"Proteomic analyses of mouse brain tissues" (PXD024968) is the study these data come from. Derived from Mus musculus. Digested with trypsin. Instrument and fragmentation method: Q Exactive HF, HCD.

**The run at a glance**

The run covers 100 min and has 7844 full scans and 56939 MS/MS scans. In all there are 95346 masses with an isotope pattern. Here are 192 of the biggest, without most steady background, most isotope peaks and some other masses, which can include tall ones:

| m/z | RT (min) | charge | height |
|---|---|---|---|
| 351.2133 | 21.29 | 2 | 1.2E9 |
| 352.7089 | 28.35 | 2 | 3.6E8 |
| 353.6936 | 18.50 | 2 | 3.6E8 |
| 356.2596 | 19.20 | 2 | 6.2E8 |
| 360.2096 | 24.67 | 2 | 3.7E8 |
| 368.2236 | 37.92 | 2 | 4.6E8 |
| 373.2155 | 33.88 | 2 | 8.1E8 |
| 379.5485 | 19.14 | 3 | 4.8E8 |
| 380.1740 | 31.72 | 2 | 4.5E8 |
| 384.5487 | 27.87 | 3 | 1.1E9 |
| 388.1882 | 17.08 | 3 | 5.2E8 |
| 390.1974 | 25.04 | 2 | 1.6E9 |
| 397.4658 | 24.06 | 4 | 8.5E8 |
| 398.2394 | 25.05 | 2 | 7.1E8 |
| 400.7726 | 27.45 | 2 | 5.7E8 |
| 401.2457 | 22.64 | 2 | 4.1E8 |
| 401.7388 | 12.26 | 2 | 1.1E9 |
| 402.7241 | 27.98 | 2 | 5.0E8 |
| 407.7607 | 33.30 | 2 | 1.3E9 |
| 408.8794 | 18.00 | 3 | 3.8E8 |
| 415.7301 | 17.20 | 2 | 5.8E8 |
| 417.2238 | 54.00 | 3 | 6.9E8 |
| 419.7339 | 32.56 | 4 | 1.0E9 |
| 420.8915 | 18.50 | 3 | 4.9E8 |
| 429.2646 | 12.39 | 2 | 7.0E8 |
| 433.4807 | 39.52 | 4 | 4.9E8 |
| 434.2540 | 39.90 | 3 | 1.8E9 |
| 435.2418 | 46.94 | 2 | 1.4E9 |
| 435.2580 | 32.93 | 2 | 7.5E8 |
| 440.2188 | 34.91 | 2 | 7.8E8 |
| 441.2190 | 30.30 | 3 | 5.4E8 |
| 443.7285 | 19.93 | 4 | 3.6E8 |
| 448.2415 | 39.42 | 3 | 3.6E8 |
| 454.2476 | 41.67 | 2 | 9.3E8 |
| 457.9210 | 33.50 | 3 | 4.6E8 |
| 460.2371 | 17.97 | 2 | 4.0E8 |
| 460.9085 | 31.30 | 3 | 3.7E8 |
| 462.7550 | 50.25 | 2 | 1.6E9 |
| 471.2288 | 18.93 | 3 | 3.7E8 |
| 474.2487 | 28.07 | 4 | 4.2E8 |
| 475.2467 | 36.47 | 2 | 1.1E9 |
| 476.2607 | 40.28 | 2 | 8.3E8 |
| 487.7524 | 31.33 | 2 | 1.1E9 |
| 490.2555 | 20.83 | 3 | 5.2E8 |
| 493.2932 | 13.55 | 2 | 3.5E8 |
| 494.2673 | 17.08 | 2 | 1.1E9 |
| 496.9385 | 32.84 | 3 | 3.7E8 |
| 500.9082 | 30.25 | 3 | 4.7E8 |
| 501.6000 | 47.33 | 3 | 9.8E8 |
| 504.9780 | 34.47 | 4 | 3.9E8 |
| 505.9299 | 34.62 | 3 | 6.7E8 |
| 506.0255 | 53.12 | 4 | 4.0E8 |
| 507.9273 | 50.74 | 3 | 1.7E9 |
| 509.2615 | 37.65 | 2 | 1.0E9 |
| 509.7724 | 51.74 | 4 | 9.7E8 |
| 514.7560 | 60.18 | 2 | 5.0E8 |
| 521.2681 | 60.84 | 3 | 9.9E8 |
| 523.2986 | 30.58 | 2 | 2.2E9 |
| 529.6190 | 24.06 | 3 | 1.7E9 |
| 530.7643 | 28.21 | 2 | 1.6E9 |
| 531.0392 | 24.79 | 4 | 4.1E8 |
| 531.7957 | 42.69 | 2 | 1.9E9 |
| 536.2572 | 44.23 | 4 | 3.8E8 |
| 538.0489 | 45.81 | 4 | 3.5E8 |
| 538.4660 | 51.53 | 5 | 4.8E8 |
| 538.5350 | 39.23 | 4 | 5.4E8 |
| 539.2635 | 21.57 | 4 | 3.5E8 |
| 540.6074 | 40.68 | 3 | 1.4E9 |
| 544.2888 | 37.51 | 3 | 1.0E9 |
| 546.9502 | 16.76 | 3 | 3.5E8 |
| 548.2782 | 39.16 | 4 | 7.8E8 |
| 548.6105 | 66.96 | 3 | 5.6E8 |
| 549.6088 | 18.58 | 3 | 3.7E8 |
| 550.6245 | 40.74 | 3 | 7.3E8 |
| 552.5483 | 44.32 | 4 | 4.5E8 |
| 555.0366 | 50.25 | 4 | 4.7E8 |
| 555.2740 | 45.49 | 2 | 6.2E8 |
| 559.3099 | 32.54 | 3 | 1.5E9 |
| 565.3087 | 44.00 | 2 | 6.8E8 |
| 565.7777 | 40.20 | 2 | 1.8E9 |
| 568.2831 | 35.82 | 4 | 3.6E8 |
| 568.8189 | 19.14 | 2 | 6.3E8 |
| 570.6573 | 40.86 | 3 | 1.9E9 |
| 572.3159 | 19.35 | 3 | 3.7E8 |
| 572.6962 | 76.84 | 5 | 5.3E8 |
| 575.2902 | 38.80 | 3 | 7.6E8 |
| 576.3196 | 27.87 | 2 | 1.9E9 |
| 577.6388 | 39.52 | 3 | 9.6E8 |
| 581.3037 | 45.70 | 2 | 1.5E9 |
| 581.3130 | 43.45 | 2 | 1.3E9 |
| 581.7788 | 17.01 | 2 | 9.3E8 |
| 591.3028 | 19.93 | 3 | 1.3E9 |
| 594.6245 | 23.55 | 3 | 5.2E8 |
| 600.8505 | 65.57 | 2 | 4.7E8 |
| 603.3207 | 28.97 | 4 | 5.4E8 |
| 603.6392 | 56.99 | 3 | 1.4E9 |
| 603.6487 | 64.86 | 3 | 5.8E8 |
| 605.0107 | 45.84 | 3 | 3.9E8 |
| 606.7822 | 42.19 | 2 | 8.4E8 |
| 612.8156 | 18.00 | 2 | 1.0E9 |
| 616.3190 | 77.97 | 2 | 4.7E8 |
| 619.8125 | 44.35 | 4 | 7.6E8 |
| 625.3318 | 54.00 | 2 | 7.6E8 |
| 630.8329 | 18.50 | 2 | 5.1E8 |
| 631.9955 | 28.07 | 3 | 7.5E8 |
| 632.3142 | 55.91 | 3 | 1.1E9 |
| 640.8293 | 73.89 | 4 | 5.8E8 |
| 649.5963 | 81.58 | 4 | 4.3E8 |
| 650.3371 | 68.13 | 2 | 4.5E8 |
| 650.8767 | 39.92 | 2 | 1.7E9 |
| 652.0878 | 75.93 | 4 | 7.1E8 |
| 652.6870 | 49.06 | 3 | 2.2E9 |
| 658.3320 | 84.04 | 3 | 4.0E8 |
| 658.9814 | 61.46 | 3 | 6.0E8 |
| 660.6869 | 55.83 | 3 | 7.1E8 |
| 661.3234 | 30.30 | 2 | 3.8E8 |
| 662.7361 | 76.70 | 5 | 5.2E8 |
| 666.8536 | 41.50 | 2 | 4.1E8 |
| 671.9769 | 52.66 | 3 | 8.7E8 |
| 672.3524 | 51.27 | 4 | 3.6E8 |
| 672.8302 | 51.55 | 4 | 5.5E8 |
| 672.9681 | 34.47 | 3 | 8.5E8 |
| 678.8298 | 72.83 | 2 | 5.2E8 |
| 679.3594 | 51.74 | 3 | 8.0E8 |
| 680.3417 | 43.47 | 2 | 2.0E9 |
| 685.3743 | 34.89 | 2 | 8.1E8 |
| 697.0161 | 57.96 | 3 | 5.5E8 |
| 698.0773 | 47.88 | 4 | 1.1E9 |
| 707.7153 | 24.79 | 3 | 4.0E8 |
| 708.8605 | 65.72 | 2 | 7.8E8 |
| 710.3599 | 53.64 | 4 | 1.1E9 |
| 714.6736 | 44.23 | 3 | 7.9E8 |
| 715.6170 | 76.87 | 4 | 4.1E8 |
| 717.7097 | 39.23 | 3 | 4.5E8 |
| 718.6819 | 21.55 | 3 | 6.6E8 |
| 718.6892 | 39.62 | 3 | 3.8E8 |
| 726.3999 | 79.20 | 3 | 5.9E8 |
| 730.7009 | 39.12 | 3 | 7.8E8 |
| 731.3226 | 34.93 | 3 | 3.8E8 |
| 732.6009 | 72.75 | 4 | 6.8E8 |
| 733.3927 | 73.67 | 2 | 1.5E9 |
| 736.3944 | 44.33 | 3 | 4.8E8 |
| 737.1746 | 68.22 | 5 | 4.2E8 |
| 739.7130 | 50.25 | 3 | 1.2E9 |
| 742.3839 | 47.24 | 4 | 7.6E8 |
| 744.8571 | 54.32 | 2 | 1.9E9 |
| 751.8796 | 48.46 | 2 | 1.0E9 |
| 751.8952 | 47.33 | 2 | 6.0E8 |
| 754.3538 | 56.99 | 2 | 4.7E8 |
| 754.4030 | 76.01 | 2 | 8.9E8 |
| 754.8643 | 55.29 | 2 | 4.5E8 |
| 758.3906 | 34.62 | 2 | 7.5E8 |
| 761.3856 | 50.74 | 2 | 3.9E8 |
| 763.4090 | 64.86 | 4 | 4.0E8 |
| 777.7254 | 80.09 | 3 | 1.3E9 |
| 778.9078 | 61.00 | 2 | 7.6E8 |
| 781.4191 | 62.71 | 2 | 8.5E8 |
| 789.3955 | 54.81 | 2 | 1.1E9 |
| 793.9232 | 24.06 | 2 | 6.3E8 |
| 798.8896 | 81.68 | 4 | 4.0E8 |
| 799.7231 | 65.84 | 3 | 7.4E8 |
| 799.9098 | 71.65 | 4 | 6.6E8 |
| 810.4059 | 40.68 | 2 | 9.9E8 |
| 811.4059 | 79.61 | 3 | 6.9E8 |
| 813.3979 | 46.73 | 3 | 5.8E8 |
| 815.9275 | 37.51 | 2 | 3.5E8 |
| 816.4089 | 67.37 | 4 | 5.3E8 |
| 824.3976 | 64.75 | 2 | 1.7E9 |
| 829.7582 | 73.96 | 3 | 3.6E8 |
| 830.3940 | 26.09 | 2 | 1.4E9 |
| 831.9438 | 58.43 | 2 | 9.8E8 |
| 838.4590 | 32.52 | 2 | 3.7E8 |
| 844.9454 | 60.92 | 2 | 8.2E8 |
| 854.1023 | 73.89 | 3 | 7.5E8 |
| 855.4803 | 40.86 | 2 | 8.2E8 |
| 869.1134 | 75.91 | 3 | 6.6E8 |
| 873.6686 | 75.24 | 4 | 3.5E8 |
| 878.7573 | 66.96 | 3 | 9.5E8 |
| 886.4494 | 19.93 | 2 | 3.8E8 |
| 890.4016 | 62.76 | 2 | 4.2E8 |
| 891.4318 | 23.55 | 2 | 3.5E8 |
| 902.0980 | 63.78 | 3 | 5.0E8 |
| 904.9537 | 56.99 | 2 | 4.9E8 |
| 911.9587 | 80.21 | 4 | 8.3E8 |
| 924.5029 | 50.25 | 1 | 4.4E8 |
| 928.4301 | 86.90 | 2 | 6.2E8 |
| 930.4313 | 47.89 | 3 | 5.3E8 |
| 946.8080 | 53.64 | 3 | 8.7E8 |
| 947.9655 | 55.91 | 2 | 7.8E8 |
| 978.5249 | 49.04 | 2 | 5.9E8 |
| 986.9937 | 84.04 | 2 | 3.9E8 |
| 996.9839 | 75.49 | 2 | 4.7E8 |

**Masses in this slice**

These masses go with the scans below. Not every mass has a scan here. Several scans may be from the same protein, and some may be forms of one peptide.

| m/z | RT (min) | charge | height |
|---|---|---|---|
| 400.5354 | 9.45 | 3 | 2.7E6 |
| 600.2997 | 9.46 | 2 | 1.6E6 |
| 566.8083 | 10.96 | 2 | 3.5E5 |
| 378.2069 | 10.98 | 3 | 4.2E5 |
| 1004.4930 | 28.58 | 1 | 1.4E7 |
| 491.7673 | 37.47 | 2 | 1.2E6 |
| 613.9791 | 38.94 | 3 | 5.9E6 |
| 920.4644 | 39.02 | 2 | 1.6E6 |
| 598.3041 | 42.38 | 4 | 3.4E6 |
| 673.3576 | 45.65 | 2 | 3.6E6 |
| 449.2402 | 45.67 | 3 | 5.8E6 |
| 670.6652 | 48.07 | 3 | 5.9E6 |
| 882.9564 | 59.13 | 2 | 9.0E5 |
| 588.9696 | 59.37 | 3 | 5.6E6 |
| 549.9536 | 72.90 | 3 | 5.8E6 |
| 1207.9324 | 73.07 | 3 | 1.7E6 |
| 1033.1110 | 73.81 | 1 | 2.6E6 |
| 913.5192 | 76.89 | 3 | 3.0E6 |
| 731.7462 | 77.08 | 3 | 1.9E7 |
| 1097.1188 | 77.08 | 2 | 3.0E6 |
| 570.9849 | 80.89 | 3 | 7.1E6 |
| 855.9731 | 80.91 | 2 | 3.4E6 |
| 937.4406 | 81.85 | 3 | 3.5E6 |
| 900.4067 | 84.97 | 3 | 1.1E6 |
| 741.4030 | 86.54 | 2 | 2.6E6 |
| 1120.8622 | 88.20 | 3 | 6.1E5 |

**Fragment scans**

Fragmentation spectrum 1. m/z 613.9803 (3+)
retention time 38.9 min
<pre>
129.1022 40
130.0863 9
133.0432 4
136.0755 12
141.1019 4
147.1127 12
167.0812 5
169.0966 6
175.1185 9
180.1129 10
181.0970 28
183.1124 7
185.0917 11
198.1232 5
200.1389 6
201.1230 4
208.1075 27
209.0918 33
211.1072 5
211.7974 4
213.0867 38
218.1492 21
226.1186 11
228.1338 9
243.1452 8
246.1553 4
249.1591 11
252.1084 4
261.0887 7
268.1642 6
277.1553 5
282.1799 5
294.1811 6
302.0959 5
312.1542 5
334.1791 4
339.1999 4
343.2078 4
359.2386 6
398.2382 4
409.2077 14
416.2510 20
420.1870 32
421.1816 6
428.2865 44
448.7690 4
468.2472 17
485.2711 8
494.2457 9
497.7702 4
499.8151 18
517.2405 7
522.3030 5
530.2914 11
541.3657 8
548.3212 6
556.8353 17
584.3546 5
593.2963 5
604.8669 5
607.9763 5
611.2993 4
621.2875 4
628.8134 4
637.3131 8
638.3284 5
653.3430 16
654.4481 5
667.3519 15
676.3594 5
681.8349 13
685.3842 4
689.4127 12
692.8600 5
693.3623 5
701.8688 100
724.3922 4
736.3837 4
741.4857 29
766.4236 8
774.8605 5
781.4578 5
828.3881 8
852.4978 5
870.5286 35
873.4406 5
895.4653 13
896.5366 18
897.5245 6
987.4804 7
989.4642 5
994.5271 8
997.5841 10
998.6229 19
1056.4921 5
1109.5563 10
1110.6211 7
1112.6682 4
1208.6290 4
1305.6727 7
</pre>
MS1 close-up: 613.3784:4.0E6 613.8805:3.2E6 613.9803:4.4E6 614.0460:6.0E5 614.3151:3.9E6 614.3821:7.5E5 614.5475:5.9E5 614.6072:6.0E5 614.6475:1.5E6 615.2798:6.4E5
Peak labels: 129.1022 is y1-H2O | 130.0863 is y1-NH3 | 147.1127 is y1 | 198.1232 is a2 | 200.1389 is y2-H2O | 201.1230 is y2-NH3 | 208.1075 is b2-H2O | 209.0918 is b2-NH3 | 218.1492 is y2 | 226.1186 is b2 | 294.1811 is internal PPV | 312.1542 is internal PVD | 334.1791 is y6²⁺ | 398.2382 is y4-H2O | 409.2077 is internal DPPV | 416.2510 is y4 | 420.1870 is b4-H2O | 497.7702 is y9²⁺ | 517.2405 is b5-H2O | 530.2914 is y5 | 607.9763 is p-H2O³⁺ | 621.2875 is internal PDPPVD | 653.3430 is y12²⁺ | 667.3519 is y6 | 692.8600 is y13-H2O²⁺ | 693.3623 is y13-NH3²⁺ | 701.8688 is y13²⁺ | 766.4236 is y7 | 828.3881 is b8-H2O | 895.4653 is y8 | 994.5271 is y9 | 1056.4921 is b10-H2O | 1109.5563 is y10 | 1208.6290 is y11 | 1305.6727 is y12
Putative peptide: QPPDPPVDVEVHNPTAK
Assignment confidence: firm, 99%
From: Titin (Ttn, A2ASS6)
Likely also present: INKESLLPIAK (2+), giving 228.1338 is b2 | 428.2865 is y4 | 485.2711 is b4 | 685.3842 is b6 | 741.4857 is y7 | 870.5286 is y8 | 998.6229 is y9 | 1112.6682 is y10

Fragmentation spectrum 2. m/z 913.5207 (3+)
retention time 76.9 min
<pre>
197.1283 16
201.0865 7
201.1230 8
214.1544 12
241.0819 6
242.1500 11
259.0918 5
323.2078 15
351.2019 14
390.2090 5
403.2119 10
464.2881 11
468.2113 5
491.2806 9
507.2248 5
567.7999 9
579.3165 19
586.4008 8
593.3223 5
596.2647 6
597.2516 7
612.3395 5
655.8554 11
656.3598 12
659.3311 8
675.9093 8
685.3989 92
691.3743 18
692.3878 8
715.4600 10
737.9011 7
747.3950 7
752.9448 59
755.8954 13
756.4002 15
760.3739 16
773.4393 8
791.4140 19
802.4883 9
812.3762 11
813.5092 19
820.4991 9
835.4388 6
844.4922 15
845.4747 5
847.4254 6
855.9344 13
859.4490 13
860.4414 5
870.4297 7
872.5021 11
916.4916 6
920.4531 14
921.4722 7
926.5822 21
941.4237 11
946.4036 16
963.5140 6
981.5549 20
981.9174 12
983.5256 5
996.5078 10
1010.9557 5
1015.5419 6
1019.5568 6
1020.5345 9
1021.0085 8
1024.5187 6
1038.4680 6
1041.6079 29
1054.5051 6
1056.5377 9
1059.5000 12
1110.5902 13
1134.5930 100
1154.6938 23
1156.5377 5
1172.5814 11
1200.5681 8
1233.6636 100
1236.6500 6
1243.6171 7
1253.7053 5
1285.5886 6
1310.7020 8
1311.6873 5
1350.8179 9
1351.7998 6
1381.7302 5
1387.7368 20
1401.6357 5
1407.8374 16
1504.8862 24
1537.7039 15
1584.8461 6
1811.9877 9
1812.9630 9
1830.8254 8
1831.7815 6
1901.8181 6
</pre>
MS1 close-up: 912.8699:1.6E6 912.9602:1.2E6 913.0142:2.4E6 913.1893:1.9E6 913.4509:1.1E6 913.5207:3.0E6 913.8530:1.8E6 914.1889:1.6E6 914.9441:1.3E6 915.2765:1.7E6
Peak labels: 197.1283 is internal VP | 201.1230 is internal VT | 242.1500 is internal AAV | 351.2019 is internal VPGP | 390.2090 is y3 | 464.2881 is internal PGPVL | 567.7999 is b10²⁺ | 579.3165 is internal PGPVLD | 675.9093 is y12²⁺ | 685.3989 is y6 | 752.9448 is y14²⁺ | 756.4002 is b7-NH3 | 773.4393 is b7 | 802.4883 is y15²⁺ | 813.5092 is y7 | 872.5021 is b8 | 926.5822 is y8 | 1019.5568 is b9 | 1041.6079 is y9 | 1134.5930 is b10 | 1154.6938 is y10 | 1233.6636 is b11 | 1350.8179 is y12 | 1387.7368 is b13 | 1407.8374 is y13 | 1504.8862 is y14 | 1811.9877 is b17
Putative peptide: FAAVRVEVFDVPGPVLDLKPVVTNR with an M+1 precursor
Assignment confidence: firm, 99%
From: Titin (Ttn, A2ASS6)

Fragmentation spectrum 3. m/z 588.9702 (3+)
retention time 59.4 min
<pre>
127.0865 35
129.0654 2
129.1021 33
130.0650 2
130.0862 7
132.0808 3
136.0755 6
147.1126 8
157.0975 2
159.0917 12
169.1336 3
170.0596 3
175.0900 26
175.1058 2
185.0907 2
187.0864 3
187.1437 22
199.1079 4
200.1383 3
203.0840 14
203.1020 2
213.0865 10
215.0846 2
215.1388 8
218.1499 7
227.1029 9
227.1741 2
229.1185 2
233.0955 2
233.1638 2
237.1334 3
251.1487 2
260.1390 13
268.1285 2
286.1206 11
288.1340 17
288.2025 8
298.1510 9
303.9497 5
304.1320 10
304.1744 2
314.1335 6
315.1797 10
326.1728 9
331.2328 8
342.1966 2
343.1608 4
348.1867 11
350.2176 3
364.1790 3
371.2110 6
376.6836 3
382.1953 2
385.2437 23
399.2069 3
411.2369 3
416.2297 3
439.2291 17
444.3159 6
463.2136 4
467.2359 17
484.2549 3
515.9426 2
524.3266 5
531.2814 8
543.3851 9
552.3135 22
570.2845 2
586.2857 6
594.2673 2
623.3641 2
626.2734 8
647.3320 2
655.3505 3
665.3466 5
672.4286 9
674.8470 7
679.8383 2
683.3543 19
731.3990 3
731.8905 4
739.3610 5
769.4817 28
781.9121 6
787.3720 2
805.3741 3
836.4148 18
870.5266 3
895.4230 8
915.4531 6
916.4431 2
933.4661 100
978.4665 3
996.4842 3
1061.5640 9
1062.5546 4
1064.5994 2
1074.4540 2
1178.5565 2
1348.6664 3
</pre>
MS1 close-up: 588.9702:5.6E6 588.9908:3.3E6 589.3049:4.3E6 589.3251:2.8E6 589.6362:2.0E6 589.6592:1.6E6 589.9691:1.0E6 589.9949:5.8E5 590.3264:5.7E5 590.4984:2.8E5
Peak labels: 129.1021 is y1-H2O | 130.0862 is y1-NH3 | 136.0755 is Imm-Y | 147.1126 is y1 | 159.0917 is Imm-W | 175.0900 is a2 | 203.0840 is b2 | 286.1206 is b3-H2O | 304.1320 is b3 | 348.1867 is y4 | 399.2069 is b4-H2O | 416.2297 is internal TWK | 463.2136 is y5 | 467.2359 is y9²⁺ | 531.2814 is y10²⁺ | 586.2857 is internal PPLYD | 626.2734 is y6 | 674.8470 is y12²⁺ | 739.3610 is y7 | 781.9121 is y14²⁺ | 836.4148 is y8 | 915.4531 is y9-H2O | 916.4431 is y9-NH3 | 933.4661 is y9 | 1061.5640 is y10
Putative peptide: AMTITWKPPLYDGGSK
Assignment confidence: firm, 99%
From: Titin (Ttn, A2ASS6)
Likely also present: TTVHIMPDTPEVILAK (3+), giving 203.1020 is b2 | 218.1499 is y2 | 331.2328 is y3 | 439.2291 is b4 | 444.3159 is y4 | 543.3851 is y5 | 552.3135 is b5 | 672.4286 is y6 | 683.3543 is b6 | 769.4817 is y7 | 870.5266 is y8 | 996.4842 is b9

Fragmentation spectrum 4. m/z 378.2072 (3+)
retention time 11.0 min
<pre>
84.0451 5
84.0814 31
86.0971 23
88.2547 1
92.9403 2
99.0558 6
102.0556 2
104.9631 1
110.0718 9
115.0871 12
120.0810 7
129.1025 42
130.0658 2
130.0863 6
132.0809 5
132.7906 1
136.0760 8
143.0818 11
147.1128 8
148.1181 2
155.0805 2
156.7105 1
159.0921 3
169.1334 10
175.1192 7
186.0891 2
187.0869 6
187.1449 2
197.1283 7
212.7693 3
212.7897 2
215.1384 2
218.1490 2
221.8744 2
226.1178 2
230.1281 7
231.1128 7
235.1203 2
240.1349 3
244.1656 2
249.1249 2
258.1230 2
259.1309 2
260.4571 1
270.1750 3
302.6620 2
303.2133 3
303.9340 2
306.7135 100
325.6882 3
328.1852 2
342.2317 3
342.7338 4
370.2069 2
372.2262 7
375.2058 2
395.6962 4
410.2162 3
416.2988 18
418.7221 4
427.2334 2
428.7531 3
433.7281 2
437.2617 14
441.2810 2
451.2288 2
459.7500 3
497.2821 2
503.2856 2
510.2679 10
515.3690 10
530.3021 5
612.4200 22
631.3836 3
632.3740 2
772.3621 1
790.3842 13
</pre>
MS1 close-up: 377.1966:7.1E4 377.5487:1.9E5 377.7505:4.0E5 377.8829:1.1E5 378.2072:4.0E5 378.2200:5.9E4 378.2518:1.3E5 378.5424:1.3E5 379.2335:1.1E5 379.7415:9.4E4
Peak labels: 84.0451 is Imm-E-H2O | 84.0814 is Imm-K-NH3 | 86.0971 is Imm-L/I | 102.0556 is Imm-E | 129.1025 is y1-H2O | 130.0863 is y1-NH3 | 147.1128 is y1 | 148.1181 is y1 iso1 | 159.0921 is Imm-W | 187.1449 is a2 | 197.1283 is b2-H2O | 215.1384 is b2 | 302.6620 is y4²⁺ | 395.6962 is y6²⁺ | 451.2288 is y7-NH3²⁺ | 510.2679 is y8²⁺ | 790.3842 is y6
Putative peptide: ITKGEDRWK
Assignment confidence: firm, 98%
From: Titin (Ttn, A2ASS6)

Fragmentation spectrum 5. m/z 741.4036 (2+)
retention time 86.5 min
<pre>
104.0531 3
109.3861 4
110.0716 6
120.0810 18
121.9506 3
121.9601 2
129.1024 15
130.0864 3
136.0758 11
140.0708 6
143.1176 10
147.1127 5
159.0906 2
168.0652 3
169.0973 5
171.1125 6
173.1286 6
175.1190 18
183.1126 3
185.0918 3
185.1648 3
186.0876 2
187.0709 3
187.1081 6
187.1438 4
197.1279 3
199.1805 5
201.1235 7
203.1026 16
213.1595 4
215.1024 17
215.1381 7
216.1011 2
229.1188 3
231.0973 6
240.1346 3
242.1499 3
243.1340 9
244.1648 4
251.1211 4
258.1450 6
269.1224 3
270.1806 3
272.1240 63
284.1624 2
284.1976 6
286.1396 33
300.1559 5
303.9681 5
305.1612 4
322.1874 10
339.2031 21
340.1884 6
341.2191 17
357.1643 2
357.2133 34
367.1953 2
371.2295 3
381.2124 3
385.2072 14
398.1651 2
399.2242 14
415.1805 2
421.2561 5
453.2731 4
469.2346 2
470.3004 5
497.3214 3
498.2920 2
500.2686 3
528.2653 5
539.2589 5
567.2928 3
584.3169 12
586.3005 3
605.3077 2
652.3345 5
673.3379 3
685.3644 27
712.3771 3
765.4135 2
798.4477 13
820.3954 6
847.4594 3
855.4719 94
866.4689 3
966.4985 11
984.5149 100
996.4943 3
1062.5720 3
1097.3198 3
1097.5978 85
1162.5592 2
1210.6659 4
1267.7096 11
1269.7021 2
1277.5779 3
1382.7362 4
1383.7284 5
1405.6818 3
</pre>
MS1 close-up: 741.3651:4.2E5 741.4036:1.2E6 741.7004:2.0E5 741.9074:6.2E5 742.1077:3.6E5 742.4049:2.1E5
Peak labels: 120.0810 is Imm-F | 136.0758 is Imm-Y | 143.1176 is internal GL-CO | 171.1125 is internal GL | 175.1190 is y1 | 187.0709 is internal EG | 187.1081 is a2 | 187.1438 is internal LT-CO | 197.1279 is internal LT-H2O | 215.1024 is b2 | 215.1381 is internal LT | 243.1340 is internal LE | 272.1240 is b3 | 284.1976 is internal GLL | 286.1396 is internal DGL | 300.1559 is internal LEG | 305.1612 is y2-NH3 | 322.1874 is y2 | 357.2133 is a4 | 367.1953 is b4-H2O | 385.2072 is b4 | 399.2242 is internal DGLL | 421.2561 is y3 | 470.3004 is a5 | 498.2920 is b5 | 567.2928 is y4-NH3 | 584.3169 is y4 | 685.3644 is y5 | 798.4477 is y6 | 855.4719 is y7 | 966.4985 is y8-H2O | 984.5149 is y8 | 1097.5978 is y9 | 1267.7096 is y11 | 1382.7362 is y12 | 1383.7284 is y12 iso1
Putative peptide: VDGLLEGLTYVFR
Assignment confidence: firm, 99%
From: Titin (Ttn, A2ASS6)

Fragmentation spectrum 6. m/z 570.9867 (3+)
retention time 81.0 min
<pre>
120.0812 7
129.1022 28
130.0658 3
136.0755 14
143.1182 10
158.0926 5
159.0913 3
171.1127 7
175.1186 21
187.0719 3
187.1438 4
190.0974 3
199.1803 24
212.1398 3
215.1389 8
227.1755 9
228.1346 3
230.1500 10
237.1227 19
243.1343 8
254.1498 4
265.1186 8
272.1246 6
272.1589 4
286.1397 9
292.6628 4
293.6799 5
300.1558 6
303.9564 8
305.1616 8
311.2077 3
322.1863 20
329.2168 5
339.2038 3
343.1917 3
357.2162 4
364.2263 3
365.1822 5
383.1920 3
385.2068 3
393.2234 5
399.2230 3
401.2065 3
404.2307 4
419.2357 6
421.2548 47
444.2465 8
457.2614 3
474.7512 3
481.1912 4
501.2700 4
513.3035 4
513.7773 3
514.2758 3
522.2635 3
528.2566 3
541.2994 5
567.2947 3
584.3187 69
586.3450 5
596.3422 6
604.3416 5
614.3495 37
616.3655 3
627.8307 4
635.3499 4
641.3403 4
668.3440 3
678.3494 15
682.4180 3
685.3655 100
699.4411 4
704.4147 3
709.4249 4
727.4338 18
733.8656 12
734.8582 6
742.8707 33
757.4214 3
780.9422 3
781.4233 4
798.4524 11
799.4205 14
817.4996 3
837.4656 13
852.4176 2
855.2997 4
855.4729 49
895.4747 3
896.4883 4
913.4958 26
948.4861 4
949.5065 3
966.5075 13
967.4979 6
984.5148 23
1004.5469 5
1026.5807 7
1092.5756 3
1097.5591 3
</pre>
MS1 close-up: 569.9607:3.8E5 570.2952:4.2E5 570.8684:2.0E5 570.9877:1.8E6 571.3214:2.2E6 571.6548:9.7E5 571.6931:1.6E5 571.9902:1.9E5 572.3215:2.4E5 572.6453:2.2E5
Relative to scan 5, this peptide measures about 229.15 Da heavier. Shared peaks include scan 5's y1, y2, y3, y4, y5, y6, y7 and y8. Moved by the same mass: that scan's b2 to 444.2465 (b4 here), b3 to 501.2700 (b5 here), b4 to 614.3495 (b6 here), b5 to 727.4338 (b7 here).
Peak labels: 120.0812 is Imm-F | 136.0755 is Imm-Y | 143.1182 is internal GL-CO | 158.0926 is y1-NH3 | 171.1127 is internal GL | 175.1186 is y1 | 187.0719 is internal EG | 187.1438 is internal LT-CO | 199.1803 is internal LL-CO | 212.1398 is b2-H2O | 215.1389 is internal LT | 227.1755 is internal LL | 230.1500 is b2 | 237.1227 is internal TY-CO | 243.1343 is internal LE | 254.1498 is internal GLT-H2O | 265.1186 is internal TY | 272.1246 is internal VDG | 272.1589 is internal GLT | 286.1397 is internal DGL | 292.6628 is y4²⁺ | 300.1558 is internal LEG | 305.1616 is y2-NH3 | 311.2077 is b3-H2O | 322.1863 is y2 | 329.2168 is b3 | 385.2068 is internal VDGL | 399.2230 is internal DGLL | 404.2307 is y3-NH3 | 419.2357 is y7-H2O²⁺ | 421.2548 is y3 | 444.2465 is b4 | 501.2700 is b5 | 567.2947 is y4-NH3 | 584.3187 is y4 | 596.3422 is b6-H2O | 614.3495 is b6 | 668.3440 is y5-NH3 | 685.3655 is y5 | 699.4411 is a7 | 709.4249 is b7-H2O | 727.4338 is b7 | 781.4233 is y6-NH3 | 798.4524 is y6 | 837.4656 is y7-H2O | 855.4729 is y7 | 913.4958 is b9 | 966.5075 is y8-H2O | 967.4979 is y8-NH3 | 984.5148 is y8 | 1026.5807 is b10
Putative peptide: TKVDGLLEGLTYVFR
Assignment confidence: firm, 98%
From: Titin (Ttn, A2ASS6)

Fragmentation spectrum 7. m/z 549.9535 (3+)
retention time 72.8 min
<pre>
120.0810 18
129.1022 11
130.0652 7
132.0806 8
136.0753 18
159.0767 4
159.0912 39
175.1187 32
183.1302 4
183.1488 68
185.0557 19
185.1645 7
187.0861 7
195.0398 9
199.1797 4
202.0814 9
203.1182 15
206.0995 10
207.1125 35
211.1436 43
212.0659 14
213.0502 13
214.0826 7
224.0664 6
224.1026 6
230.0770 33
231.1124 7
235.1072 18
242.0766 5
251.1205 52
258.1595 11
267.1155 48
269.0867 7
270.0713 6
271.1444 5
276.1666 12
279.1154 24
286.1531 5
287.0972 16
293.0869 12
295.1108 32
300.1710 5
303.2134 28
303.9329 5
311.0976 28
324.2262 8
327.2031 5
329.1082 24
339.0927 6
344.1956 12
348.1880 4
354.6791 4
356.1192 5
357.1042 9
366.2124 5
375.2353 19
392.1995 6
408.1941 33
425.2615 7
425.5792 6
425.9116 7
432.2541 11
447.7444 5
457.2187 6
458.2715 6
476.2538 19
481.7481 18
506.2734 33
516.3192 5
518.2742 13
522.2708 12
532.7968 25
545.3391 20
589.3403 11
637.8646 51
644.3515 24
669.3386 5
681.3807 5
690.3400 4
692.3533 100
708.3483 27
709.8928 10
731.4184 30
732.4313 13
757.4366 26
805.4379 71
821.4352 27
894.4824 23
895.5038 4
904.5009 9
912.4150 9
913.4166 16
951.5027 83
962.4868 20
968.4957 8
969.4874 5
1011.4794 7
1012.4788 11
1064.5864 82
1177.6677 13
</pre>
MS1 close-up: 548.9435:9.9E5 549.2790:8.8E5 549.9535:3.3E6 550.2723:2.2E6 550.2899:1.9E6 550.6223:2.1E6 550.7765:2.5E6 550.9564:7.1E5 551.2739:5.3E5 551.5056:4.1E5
Peak labels: 136.0753 is Imm-Y | 159.0912 is Imm-W | 175.1187 is y1 | 202.0814 is a2 | 212.0659 is b2-H2O | 213.0502 is b2-NH3 | 230.0770 is b2 | 269.0867 is b3-H2O | 270.0713 is b3-NH3 | 287.0972 is b3 | 303.2134 is y2 | 324.2262 is internal PIL | 356.1192 is b4-H2O | 357.1042 is b4-NH3 | 366.2124 is y5²⁺ | 432.2541 is y3 | 447.7444 is y6²⁺ | 476.2538 is y7²⁺ | 532.7968 is y8²⁺ | 545.3391 is y4 | 589.3403 is y9²⁺ | 637.8646 is y10²⁺ | 681.3807 is y11²⁺ | 709.8928 is y12²⁺ | 731.4184 is y5 | 894.4824 is y6 | 951.5027 is y7 | 1064.5864 is y8 | 1177.6677 is y9
Putative peptide: DNGSPILGYWLEKR
Assignment confidence: firm, 99%
From: Titin (Ttn, A2ASS6)
Likely also present: M(ox)FLWMVTR (2+), giving 276.1666 is y2 | 295.1108 is b2 | 375.2353 is y3 | 408.1941 is b3 | 506.2734 is y4 | 692.3533 is y5 | 805.4379 is y6

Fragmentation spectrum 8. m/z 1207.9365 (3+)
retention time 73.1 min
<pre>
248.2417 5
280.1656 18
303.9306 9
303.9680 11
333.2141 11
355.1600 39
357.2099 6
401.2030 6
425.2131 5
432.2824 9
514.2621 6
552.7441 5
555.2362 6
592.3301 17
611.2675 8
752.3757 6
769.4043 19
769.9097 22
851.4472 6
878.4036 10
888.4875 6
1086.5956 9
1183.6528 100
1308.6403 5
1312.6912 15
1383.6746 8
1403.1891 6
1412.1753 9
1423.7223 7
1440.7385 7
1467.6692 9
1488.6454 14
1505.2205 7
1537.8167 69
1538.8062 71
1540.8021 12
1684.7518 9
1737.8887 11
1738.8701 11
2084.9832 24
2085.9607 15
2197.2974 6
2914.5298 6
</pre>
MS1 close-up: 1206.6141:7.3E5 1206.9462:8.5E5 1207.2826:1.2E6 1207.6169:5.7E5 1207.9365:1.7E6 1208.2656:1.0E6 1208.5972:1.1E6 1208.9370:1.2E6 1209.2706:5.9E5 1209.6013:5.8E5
Peak labels: 333.2141 is y3 | 355.1600 is internal EPQ | 357.2099 is b4 | 401.2030 is internal TVAE | 432.2824 is y4 | 592.3301 is y11²⁺ | 769.4043 is y14²⁺ | 769.9097 is y14²⁺ iso1 | 888.4875 is y8 | 1086.5956 is y10 | 1183.6528 is y11 | 1312.6912 is y12 | 1383.6746 is y26²⁺ | 1403.1891 is y27-H2O²⁺ | 1412.1753 is y27²⁺ | 1423.7223 is y13-NH3 | 1440.7385 is y13 | 1488.6454 is b16 | 1505.2205 is y29²⁺ | 1537.8167 is y14 | 1684.7518 is b18 | 1737.8887 is y16 | 2084.9832 is b22
Putative peptide: VSAVNAAGEGPPGETEPVTVAEPQEPPTVELDVSVK + a sodium ion in place of a proton (+21.982 Da) (site open)
Assignment confidence: tentative, 40%
Also possible: another sequence or form - tentative, 60%
From: Titin (Ttn, A2ASS6), if the peptide is right

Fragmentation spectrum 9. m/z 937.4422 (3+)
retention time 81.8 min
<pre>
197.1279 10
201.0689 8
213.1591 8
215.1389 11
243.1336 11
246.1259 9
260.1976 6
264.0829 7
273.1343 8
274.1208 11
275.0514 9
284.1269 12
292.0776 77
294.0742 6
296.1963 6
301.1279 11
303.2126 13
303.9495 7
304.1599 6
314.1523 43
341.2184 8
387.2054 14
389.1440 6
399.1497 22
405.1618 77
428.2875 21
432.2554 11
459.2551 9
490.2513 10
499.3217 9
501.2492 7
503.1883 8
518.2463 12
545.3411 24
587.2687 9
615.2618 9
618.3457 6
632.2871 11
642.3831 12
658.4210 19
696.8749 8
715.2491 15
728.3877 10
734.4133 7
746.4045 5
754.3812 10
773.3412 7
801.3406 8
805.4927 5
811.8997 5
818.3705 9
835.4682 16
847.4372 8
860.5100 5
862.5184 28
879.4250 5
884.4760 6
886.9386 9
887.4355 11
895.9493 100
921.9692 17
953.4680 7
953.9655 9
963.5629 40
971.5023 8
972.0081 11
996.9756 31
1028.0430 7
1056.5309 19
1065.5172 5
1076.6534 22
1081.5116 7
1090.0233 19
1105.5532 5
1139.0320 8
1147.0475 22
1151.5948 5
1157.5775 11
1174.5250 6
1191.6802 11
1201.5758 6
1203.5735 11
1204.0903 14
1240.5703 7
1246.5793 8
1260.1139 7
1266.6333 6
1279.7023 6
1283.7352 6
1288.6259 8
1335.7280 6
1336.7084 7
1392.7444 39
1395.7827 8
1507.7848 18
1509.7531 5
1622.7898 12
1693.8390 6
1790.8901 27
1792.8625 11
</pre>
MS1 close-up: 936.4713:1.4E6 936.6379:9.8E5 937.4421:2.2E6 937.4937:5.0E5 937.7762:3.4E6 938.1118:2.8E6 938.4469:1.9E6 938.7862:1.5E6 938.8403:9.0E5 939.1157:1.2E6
Peak labels: 197.1279 is internal IT-H2O | 215.1389 is internal IT | 243.1336 is internal IE | 246.1259 is internal C(cam)L-CO | 264.0829 is a2 | 273.1343 is internal NW-CO | 274.1208 is internal C(cam)L | 292.0776 is b2 | 301.1279 is internal NW | 303.2126 is y2 | 341.2184 is internal LLN | 387.2054 is internal C(cam)LL | 389.1440 is internal WSD | 399.1497 is internal DPAD | 405.1618 is b3 | 432.2554 is y3 | 490.2513 is a4 | 501.2492 is internal C(cam)LLN | 503.1883 is internal NWSD | 518.2463 is b4 | 545.3411 is y4 | 615.2618 is b5-NH3 | 632.2871 is b5 | 658.4210 is y5 | 696.8749 is y13²⁺ | 754.3812 is y14²⁺ | 801.3406 is b6-NH3 | 805.4927 is y6 | 811.8997 is y15²⁺ | 818.3705 is b6 | 847.4372 is y16²⁺ | 862.5184 is y7 | 886.9386 is y17-H2O²⁺ | 887.4355 is y17-NH3²⁺ | 895.9493 is y17²⁺ | 953.4680 is y18²⁺ | 953.9655 is y18²⁺ iso1 | 963.5629 is y8 | 996.9756 is y19²⁺ | 1076.6534 is y9 | 1081.5116 is y20-NH3²⁺ | 1090.0233 is y20²⁺ | 1147.0475 is y21²⁺ | 1191.6802 is y10 | 1203.5735 is y22²⁺ | 1260.1139 is y23²⁺ | 1335.7280 is y12 | 1392.7444 is y13 | 1507.7848 is y14 | 1622.7898 is y15 | 1693.8390 is y16 | 1790.8901 is y17
Putative peptide: MC(cam)LLNWSDPADDGGSDITGFIIERK
Assignment confidence: firm, 99%
From: Titin (Ttn, A2ASS6)

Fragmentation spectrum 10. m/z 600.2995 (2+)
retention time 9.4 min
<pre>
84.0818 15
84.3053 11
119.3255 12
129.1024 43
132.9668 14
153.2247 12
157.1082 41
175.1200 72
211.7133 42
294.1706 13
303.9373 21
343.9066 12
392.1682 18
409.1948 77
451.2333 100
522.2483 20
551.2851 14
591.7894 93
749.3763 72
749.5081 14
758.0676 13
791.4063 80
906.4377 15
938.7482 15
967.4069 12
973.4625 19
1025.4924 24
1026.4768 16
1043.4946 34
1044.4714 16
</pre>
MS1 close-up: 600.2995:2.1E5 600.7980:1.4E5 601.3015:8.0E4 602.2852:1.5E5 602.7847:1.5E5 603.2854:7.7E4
Peak labels: 84.0818 is Imm-K-NH3 | 157.1082 is y1-H2O | 175.1200 is y1 | 294.1706 is b2 | 392.1682 is b3-NH3 | 409.1948 is b3 | 451.2333 is y3 | 522.2483 is y8²⁺ | 591.7894 is p-NH3²⁺ | 749.3763 is b6 | 791.4063 is y6 | 906.4377 is y7 | 1025.4924 is b8 | 1026.4768 is y8-NH3 | 1043.4946 is y8
Putative peptide: RHDKPDFER
Assignment confidence: firm, 99%
From: Titin (Ttn, A2ASS6)

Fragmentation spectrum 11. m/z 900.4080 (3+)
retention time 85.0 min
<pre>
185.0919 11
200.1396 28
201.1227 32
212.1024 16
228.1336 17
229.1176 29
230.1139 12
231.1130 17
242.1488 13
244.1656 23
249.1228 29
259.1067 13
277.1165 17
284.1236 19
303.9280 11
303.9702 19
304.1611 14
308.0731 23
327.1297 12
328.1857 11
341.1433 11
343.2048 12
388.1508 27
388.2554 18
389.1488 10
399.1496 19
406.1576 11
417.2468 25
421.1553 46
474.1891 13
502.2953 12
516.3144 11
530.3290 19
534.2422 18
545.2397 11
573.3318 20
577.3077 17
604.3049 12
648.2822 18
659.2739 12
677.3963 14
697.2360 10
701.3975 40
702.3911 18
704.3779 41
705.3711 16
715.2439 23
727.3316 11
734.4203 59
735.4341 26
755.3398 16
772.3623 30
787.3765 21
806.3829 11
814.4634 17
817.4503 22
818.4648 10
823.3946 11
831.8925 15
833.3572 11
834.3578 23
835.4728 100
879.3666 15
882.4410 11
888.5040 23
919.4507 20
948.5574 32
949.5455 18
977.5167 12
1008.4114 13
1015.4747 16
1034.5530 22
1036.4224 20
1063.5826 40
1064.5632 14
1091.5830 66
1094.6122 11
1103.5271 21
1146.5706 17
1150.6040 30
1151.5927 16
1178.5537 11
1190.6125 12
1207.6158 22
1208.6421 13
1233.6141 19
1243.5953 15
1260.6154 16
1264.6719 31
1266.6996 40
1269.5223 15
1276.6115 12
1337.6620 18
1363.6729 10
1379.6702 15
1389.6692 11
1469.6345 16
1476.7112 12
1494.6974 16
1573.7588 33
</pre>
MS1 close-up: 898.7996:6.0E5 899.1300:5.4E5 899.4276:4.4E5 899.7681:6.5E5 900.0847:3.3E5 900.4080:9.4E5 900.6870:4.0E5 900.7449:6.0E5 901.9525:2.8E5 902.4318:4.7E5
Peak labels: 284.1236 is internal DPA | 304.1611 is y2 | 308.0731 is b2 | 399.1496 is internal DPAD | 417.2468 is y3 | 421.1553 is b3 | 530.3290 is y4 | 534.2422 is b4 | 648.2822 is b5 | 677.3963 is y5 | 734.4203 is y6 | 817.4503 is y7-H2O | 823.3946 is y16-NH3²⁺ | 831.8925 is y16²⁺ | 834.3578 is b6 | 835.4728 is y7 | 948.5574 is y8 | 1036.4224 is b8 | 1063.5826 is y9 | 1150.6040 is y10 | 1190.6125 is y11-NH3 | 1207.6158 is y11 | 1264.6719 is y12 | 1379.6702 is y13 | 1476.7112 is y14-H2O | 1494.6974 is y14
Putative peptide: M(ox)C(cam)LLNWSDPADDGGSDITGFIIER with an M+1 precursor
Assignment confidence: firm, 99%
From: Titin (Ttn, A2ASS6)

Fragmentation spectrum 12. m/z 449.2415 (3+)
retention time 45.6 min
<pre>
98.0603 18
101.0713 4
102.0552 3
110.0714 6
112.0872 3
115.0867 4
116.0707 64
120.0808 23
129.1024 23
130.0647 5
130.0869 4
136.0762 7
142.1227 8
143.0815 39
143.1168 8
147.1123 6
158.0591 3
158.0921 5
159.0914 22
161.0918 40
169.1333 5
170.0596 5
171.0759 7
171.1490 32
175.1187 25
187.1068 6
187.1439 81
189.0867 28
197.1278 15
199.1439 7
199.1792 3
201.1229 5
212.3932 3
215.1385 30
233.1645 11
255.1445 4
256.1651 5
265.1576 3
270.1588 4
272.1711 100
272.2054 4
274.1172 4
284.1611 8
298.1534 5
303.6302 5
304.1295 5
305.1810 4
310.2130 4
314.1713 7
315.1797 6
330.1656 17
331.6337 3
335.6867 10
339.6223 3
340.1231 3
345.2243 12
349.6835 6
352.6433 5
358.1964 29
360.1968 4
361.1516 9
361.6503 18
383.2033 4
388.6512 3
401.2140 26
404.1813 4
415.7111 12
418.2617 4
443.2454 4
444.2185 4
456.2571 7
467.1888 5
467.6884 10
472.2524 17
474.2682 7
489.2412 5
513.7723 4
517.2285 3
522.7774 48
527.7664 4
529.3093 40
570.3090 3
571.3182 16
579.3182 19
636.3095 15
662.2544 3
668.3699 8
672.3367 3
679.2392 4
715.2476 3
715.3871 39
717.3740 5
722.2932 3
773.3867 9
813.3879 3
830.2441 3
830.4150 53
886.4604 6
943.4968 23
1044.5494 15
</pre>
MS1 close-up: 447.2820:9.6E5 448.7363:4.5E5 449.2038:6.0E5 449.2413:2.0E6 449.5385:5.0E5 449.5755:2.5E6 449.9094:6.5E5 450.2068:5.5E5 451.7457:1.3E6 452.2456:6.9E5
Peak labels: 102.0552 is Imm-E | 112.0872 is Imm-R-NH3 | 158.0921 is y1-NH3 | 159.0914 is Imm-W | 161.0918 is a2 | 171.0759 is b2-H2O | 175.1187 is y1 | 187.1439 is internal TI-CO | 189.0867 is b2 | 197.1278 is internal TI-H2O | 215.1385 is internal TI | 255.1445 is y2-NH3 | 265.1576 is y4²⁺ | 272.1711 is y2 | 284.1611 is b3-H2O | 315.1797 is internal WK | 330.1656 is internal TLD | 349.6835 is y5-NH3²⁺ | 358.1964 is y5²⁺ | 383.2033 is y3-H2O | 401.2140 is y3 | 415.7111 is y6²⁺ | 472.2524 is y7²⁺ | 513.7723 is y8-H2O²⁺ | 522.7774 is y8²⁺ | 529.3093 is y4 | 570.3090 is y9-H2O²⁺ | 579.3182 is y9²⁺ | 715.3871 is y5 | 813.3879 is y6-NH3 | 830.4150 is y6 | 943.4968 is y7 | 1044.5494 is y8
Putative peptide: STITLDWKEPR
Assignment confidence: firm, 99%
From: Titin (Ttn, A2ASS6)

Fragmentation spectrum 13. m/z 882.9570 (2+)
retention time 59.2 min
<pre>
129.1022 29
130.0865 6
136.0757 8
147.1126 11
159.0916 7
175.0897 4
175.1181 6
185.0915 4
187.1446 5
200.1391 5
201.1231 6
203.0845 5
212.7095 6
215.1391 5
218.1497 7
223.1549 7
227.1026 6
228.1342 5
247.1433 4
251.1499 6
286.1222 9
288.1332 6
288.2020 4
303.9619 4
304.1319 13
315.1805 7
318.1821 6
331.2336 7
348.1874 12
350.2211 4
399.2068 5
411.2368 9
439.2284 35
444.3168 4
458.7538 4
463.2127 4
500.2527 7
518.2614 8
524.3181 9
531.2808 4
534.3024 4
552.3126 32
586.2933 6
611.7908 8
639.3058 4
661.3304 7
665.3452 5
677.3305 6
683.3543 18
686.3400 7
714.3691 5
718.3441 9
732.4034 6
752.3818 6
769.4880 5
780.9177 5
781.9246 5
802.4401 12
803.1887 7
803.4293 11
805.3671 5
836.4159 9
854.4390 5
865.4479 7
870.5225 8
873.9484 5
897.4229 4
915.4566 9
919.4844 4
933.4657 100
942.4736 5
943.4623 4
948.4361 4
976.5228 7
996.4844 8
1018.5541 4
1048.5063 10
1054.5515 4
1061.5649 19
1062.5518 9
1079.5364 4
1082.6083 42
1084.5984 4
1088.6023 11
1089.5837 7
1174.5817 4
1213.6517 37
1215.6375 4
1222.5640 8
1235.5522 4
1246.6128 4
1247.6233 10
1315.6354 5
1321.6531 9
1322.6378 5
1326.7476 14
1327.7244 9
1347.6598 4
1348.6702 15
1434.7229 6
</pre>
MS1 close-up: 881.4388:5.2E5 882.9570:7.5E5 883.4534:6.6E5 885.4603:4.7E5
The same neutral mass as scan 3, at another charge and at about the same time. The peaks in common include that scan's y1, y4, y5, y8, y9, y10, y10²⁺ and y14²⁺.
Peak labels: 129.1022 is y1-H2O | 130.0865 is y1-NH3 | 136.0757 is Imm-Y | 147.1126 is y1 | 159.0916 is Imm-W | 175.0897 is a2 | 203.0845 is b2 | 286.1222 is b3-H2O | 304.1319 is b3 | 348.1874 is y4 | 399.2068 is b4-H2O | 463.2127 is y5 | 500.2527 is b5-H2O | 518.2614 is b5 | 531.2808 is y10²⁺ | 686.3400 is b6-H2O | 781.9246 is y14²⁺ | 836.4159 is y8 | 873.9484 is p-H2O²⁺ | 915.4566 is y9-H2O | 933.4657 is y9 | 1061.5649 is y10 | 1247.6233 is y11 | 1348.6702 is y12
Putative peptide: AMTITWKPPLYDGGSK
Assignment confidence: firm, 99%
From: Titin (Ttn, A2ASS6)

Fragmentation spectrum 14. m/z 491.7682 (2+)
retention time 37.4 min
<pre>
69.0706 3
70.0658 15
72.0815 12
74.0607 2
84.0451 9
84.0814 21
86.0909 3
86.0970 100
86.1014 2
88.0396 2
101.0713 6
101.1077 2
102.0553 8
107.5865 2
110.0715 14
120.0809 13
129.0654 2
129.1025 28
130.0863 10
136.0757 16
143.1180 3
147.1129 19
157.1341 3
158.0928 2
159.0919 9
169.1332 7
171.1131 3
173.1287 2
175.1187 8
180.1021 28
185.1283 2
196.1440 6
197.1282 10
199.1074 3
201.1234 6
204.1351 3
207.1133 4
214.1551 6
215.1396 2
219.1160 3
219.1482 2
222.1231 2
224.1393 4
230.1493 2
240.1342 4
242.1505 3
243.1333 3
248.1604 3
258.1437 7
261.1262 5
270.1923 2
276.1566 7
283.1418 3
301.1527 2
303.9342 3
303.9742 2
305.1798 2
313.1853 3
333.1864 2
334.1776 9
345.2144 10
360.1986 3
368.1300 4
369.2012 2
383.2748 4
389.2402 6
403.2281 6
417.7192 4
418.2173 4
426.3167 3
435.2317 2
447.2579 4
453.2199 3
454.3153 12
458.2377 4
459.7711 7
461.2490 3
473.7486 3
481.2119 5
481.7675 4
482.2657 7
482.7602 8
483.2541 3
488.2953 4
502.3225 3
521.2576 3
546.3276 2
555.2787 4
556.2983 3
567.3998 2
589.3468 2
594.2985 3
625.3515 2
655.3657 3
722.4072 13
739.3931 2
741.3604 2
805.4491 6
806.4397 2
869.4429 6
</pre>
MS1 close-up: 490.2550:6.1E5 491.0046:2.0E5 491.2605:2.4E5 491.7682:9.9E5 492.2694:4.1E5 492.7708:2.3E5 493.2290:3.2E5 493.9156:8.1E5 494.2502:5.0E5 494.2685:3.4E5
Peak labels: 84.0451 is Imm-E-H2O | 84.0814 is Imm-K-NH3 | 86.0970 is Imm-L/I | 101.1077 is Imm-K | 102.0553 is Imm-E | 129.1025 is y1-H2O | 130.0863 is y1-NH3 | 136.0757 is Imm-Y | 147.1129 is y1 | 197.1282 is b2-CH4SO | 258.1437 is y2-H2O | 261.1262 is b2 | 276.1566 is y2 | 334.1776 is internal GYI | 368.1300 is internal M(ox)GY | 389.2402 is y3 | 403.2281 is y7-CH4SO²⁺ | 435.2317 is y7²⁺ | 447.2579 is internal GYII | 453.2199 is a4 | 459.7711 is p-CH4SO²⁺ | 481.2119 is b4 | 482.7602 is p-H2O²⁺ | 483.2541 is p-NH3²⁺ | 502.3225 is y4 | 594.2985 is b5 | 722.4072 is y6 | 805.4491 is y7-CH4SO | 869.4429 is y7
Putative peptide: IM(ox)GYIIEK
Assignment confidence: firm, 99%
From: Titin (Ttn, A2ASS6)

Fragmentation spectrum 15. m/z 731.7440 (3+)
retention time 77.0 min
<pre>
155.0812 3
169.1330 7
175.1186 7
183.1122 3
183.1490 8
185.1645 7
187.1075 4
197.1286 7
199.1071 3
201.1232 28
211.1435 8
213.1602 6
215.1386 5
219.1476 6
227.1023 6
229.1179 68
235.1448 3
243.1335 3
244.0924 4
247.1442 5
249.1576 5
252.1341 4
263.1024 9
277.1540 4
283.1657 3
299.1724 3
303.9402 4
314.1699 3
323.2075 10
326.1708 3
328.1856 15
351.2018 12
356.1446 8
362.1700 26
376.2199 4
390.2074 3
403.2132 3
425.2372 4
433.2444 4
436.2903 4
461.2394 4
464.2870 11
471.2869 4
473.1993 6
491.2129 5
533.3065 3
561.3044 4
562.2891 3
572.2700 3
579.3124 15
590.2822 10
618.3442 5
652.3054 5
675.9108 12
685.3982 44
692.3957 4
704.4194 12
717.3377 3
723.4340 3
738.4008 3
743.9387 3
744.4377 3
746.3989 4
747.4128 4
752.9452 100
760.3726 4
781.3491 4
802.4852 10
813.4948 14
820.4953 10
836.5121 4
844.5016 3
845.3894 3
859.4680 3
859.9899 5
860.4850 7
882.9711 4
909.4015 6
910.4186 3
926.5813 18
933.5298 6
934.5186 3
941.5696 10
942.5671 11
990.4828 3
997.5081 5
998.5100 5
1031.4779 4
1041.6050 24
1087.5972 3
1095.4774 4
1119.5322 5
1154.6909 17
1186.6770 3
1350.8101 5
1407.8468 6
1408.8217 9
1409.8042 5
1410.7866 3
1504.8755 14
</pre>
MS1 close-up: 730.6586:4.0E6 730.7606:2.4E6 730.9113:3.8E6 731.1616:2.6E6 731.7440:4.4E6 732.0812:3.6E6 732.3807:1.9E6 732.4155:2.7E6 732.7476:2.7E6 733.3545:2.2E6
Peak labels: 155.0812 is internal PG | 169.1330 is internal VP-CO | 175.1186 is y1 | 185.1645 is internal VL-CO | 197.1286 is internal VP | 201.1232 is a2 | 213.1602 is internal VL | 219.1476 is internal VF-CO | 229.1179 is b2 | 247.1442 is internal VF | 252.1341 is internal PGP | 263.1024 is internal FD | 328.1856 is b3 | 351.2018 is internal VPGP | 362.1700 is internal VFD | 390.2074 is y3 | 425.2372 is internal PVLD | 461.2394 is internal VFDV | 464.2870 is internal PGPVL | 491.2129 is internal EVFD | 562.2891 is a5 | 572.2700 is b5-H2O | 579.3124 is internal PGPVLD | 590.2822 is b5 | 675.9108 is y12²⁺ | 685.3982 is y6 | 704.4194 is y13²⁺ | 743.9387 is y14-H2O²⁺ | 744.4377 is y14-NH3²⁺ | 752.9452 is y14²⁺ | 802.4852 is y15²⁺ | 813.4948 is y7 | 859.9899 is y16²⁺ | 860.4850 is y16²⁺ iso1 | 926.5813 is y8 | 933.5298 is y17²⁺ | 1041.6050 is y9 | 1154.6909 is y10 | 1350.8101 is y12 | 1407.8468 is y13 | 1504.8755 is y14
Putative peptide: VEVFDVPGPVLDLKPVVTNR
Assignment confidence: firm, 99%
From: Titin (Ttn, A2ASS6)
Likely also present: IGQPTLLLYVDAGAETM(ox)TQR (3+), giving 299.1724 is b3 | 652.3054 is y5 | 781.3491 is y6 | 1095.4774 is y10

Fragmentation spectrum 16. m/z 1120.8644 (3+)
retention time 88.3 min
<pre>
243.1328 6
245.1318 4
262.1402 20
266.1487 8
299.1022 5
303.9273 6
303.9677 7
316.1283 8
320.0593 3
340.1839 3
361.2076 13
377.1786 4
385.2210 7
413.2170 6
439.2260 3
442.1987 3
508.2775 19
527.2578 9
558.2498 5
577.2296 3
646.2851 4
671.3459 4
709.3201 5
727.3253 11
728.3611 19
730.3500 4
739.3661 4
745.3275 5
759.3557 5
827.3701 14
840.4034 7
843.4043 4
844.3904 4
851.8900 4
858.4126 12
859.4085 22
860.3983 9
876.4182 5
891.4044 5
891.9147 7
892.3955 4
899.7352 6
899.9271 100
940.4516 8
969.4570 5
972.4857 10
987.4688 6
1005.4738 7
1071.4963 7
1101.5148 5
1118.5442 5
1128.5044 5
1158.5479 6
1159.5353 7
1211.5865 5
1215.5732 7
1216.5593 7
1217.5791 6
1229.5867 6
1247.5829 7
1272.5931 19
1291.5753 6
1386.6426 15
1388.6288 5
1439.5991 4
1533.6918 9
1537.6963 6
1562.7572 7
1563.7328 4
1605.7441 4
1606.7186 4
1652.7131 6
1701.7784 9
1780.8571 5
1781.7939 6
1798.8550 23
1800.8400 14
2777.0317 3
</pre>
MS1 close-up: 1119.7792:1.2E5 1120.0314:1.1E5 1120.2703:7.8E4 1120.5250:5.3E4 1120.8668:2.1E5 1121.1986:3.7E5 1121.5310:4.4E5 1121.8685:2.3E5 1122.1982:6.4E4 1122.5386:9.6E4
Peak labels: 243.1328 is internal IE | 245.1318 is internal IM | 262.1402 is y2 | 266.1487 is internal PPA | 316.1283 is internal EW | 361.2076 is y3 | 413.2170 is internal PPAF | 508.2775 is y4 | 527.2578 is internal PPAFN | 671.3459 is y5 | 728.3611 is y6 | 745.3275 is b8-H2O | 858.4126 is b9-H2O | 859.4085 is y7 | 876.4182 is b9 | 891.4044 is y17-NH3²⁺ | 899.9271 is y17²⁺ | 972.4857 is y8 | 987.4688 is b10-H2O | 1005.4738 is b10 | 1101.5148 is y9 | 1118.5442 is b11 | 1158.5479 is y10 | 1215.5732 is y11 | 1229.5867 is b12-H2O | 1247.5829 is b12 | 1272.5931 is y12 | 1386.6426 is y13 | 1533.6918 is y14 | 1701.7784 is y16 | 1780.8571 is y17-H2O | 1781.7939 is y17-NH3 | 1798.8550 is y17
Putative peptide: VADTSSTTIELEWEPPAFNGGGEIMGYFVDK
Assignment confidence: good, 90%
From: Titin (Ttn, A2ASS6)

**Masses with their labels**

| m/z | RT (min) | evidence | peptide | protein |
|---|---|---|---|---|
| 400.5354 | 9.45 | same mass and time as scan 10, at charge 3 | RHDKPDFER | Ttn |
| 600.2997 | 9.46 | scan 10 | RHDKPDFER | Ttn |
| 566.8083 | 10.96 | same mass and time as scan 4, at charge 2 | ITKGEDRWK | Ttn |
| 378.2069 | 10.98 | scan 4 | ITKGEDRWK | Ttn |
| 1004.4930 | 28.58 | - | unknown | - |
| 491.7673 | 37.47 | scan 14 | IM(ox)GYIIEK | Ttn |
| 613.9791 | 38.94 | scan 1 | QPPDPPVDVEVHNPTAK | Ttn |
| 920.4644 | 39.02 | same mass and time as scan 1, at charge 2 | QPPDPPVDVEVHNPTAK | Ttn |
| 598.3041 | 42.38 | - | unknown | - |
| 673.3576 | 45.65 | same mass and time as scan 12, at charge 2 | STITLDWKEPR | Ttn |
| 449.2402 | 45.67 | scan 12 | STITLDWKEPR | Ttn |
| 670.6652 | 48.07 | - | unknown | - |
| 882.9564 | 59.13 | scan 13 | AMTITWKPPLYDGGSK | Ttn |
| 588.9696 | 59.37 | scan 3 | AMTITWKPPLYDGGSK | Ttn |
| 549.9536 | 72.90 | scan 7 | DNGSPILGYWLEKR | Ttn |
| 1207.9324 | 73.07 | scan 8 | VSAVNAAGEGPPGETEPVTVAEPQEPPTVELDVSVK with a sodium ion in place of a proton (+21.982 Da) (unlocalised) (only a guess) | Ttn, if the peptide is right |
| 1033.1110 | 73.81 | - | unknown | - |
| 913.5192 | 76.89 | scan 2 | FAAVRVEVFDVPGPVLDLKPVVTNR with an M+1 precursor | Ttn |
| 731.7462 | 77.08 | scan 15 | VEVFDVPGPVLDLKPVVTNR | Ttn |
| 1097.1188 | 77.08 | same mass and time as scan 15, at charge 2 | VEVFDVPGPVLDLKPVVTNR | Ttn |
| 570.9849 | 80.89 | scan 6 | TKVDGLLEGLTYVFR | Ttn |
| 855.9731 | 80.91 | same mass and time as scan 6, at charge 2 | TKVDGLLEGLTYVFR | Ttn |
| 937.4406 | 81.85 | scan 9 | MC(cam)LLNWSDPADDGGSDITGFIIERK | Ttn |
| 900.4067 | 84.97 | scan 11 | M(ox)C(cam)LLNWSDPADDGGSDITGFIIER with an M+1 precursor | Ttn |
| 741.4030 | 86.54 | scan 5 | VDGLLEGLTYVFR | Ttn |
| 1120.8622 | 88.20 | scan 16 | VADTSSTTIELEWEPPAFNGGGEIMGYFVDK | Ttn |

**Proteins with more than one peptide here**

- Scans 1, 2, 3, 4, 5, 6, 7, 9, 10, 11, 12, 13, 14, 15 and 16: 14 peptides of Titin (Ttn, A2ASS6). These scans cover residues 16367-16416, 16717-16730, 16750-16764, 16799-16829, 16975-16999, 17001-17025, 17098-17108 and 17124-17132 of its 35213 residues. Scan 8 may belong here too.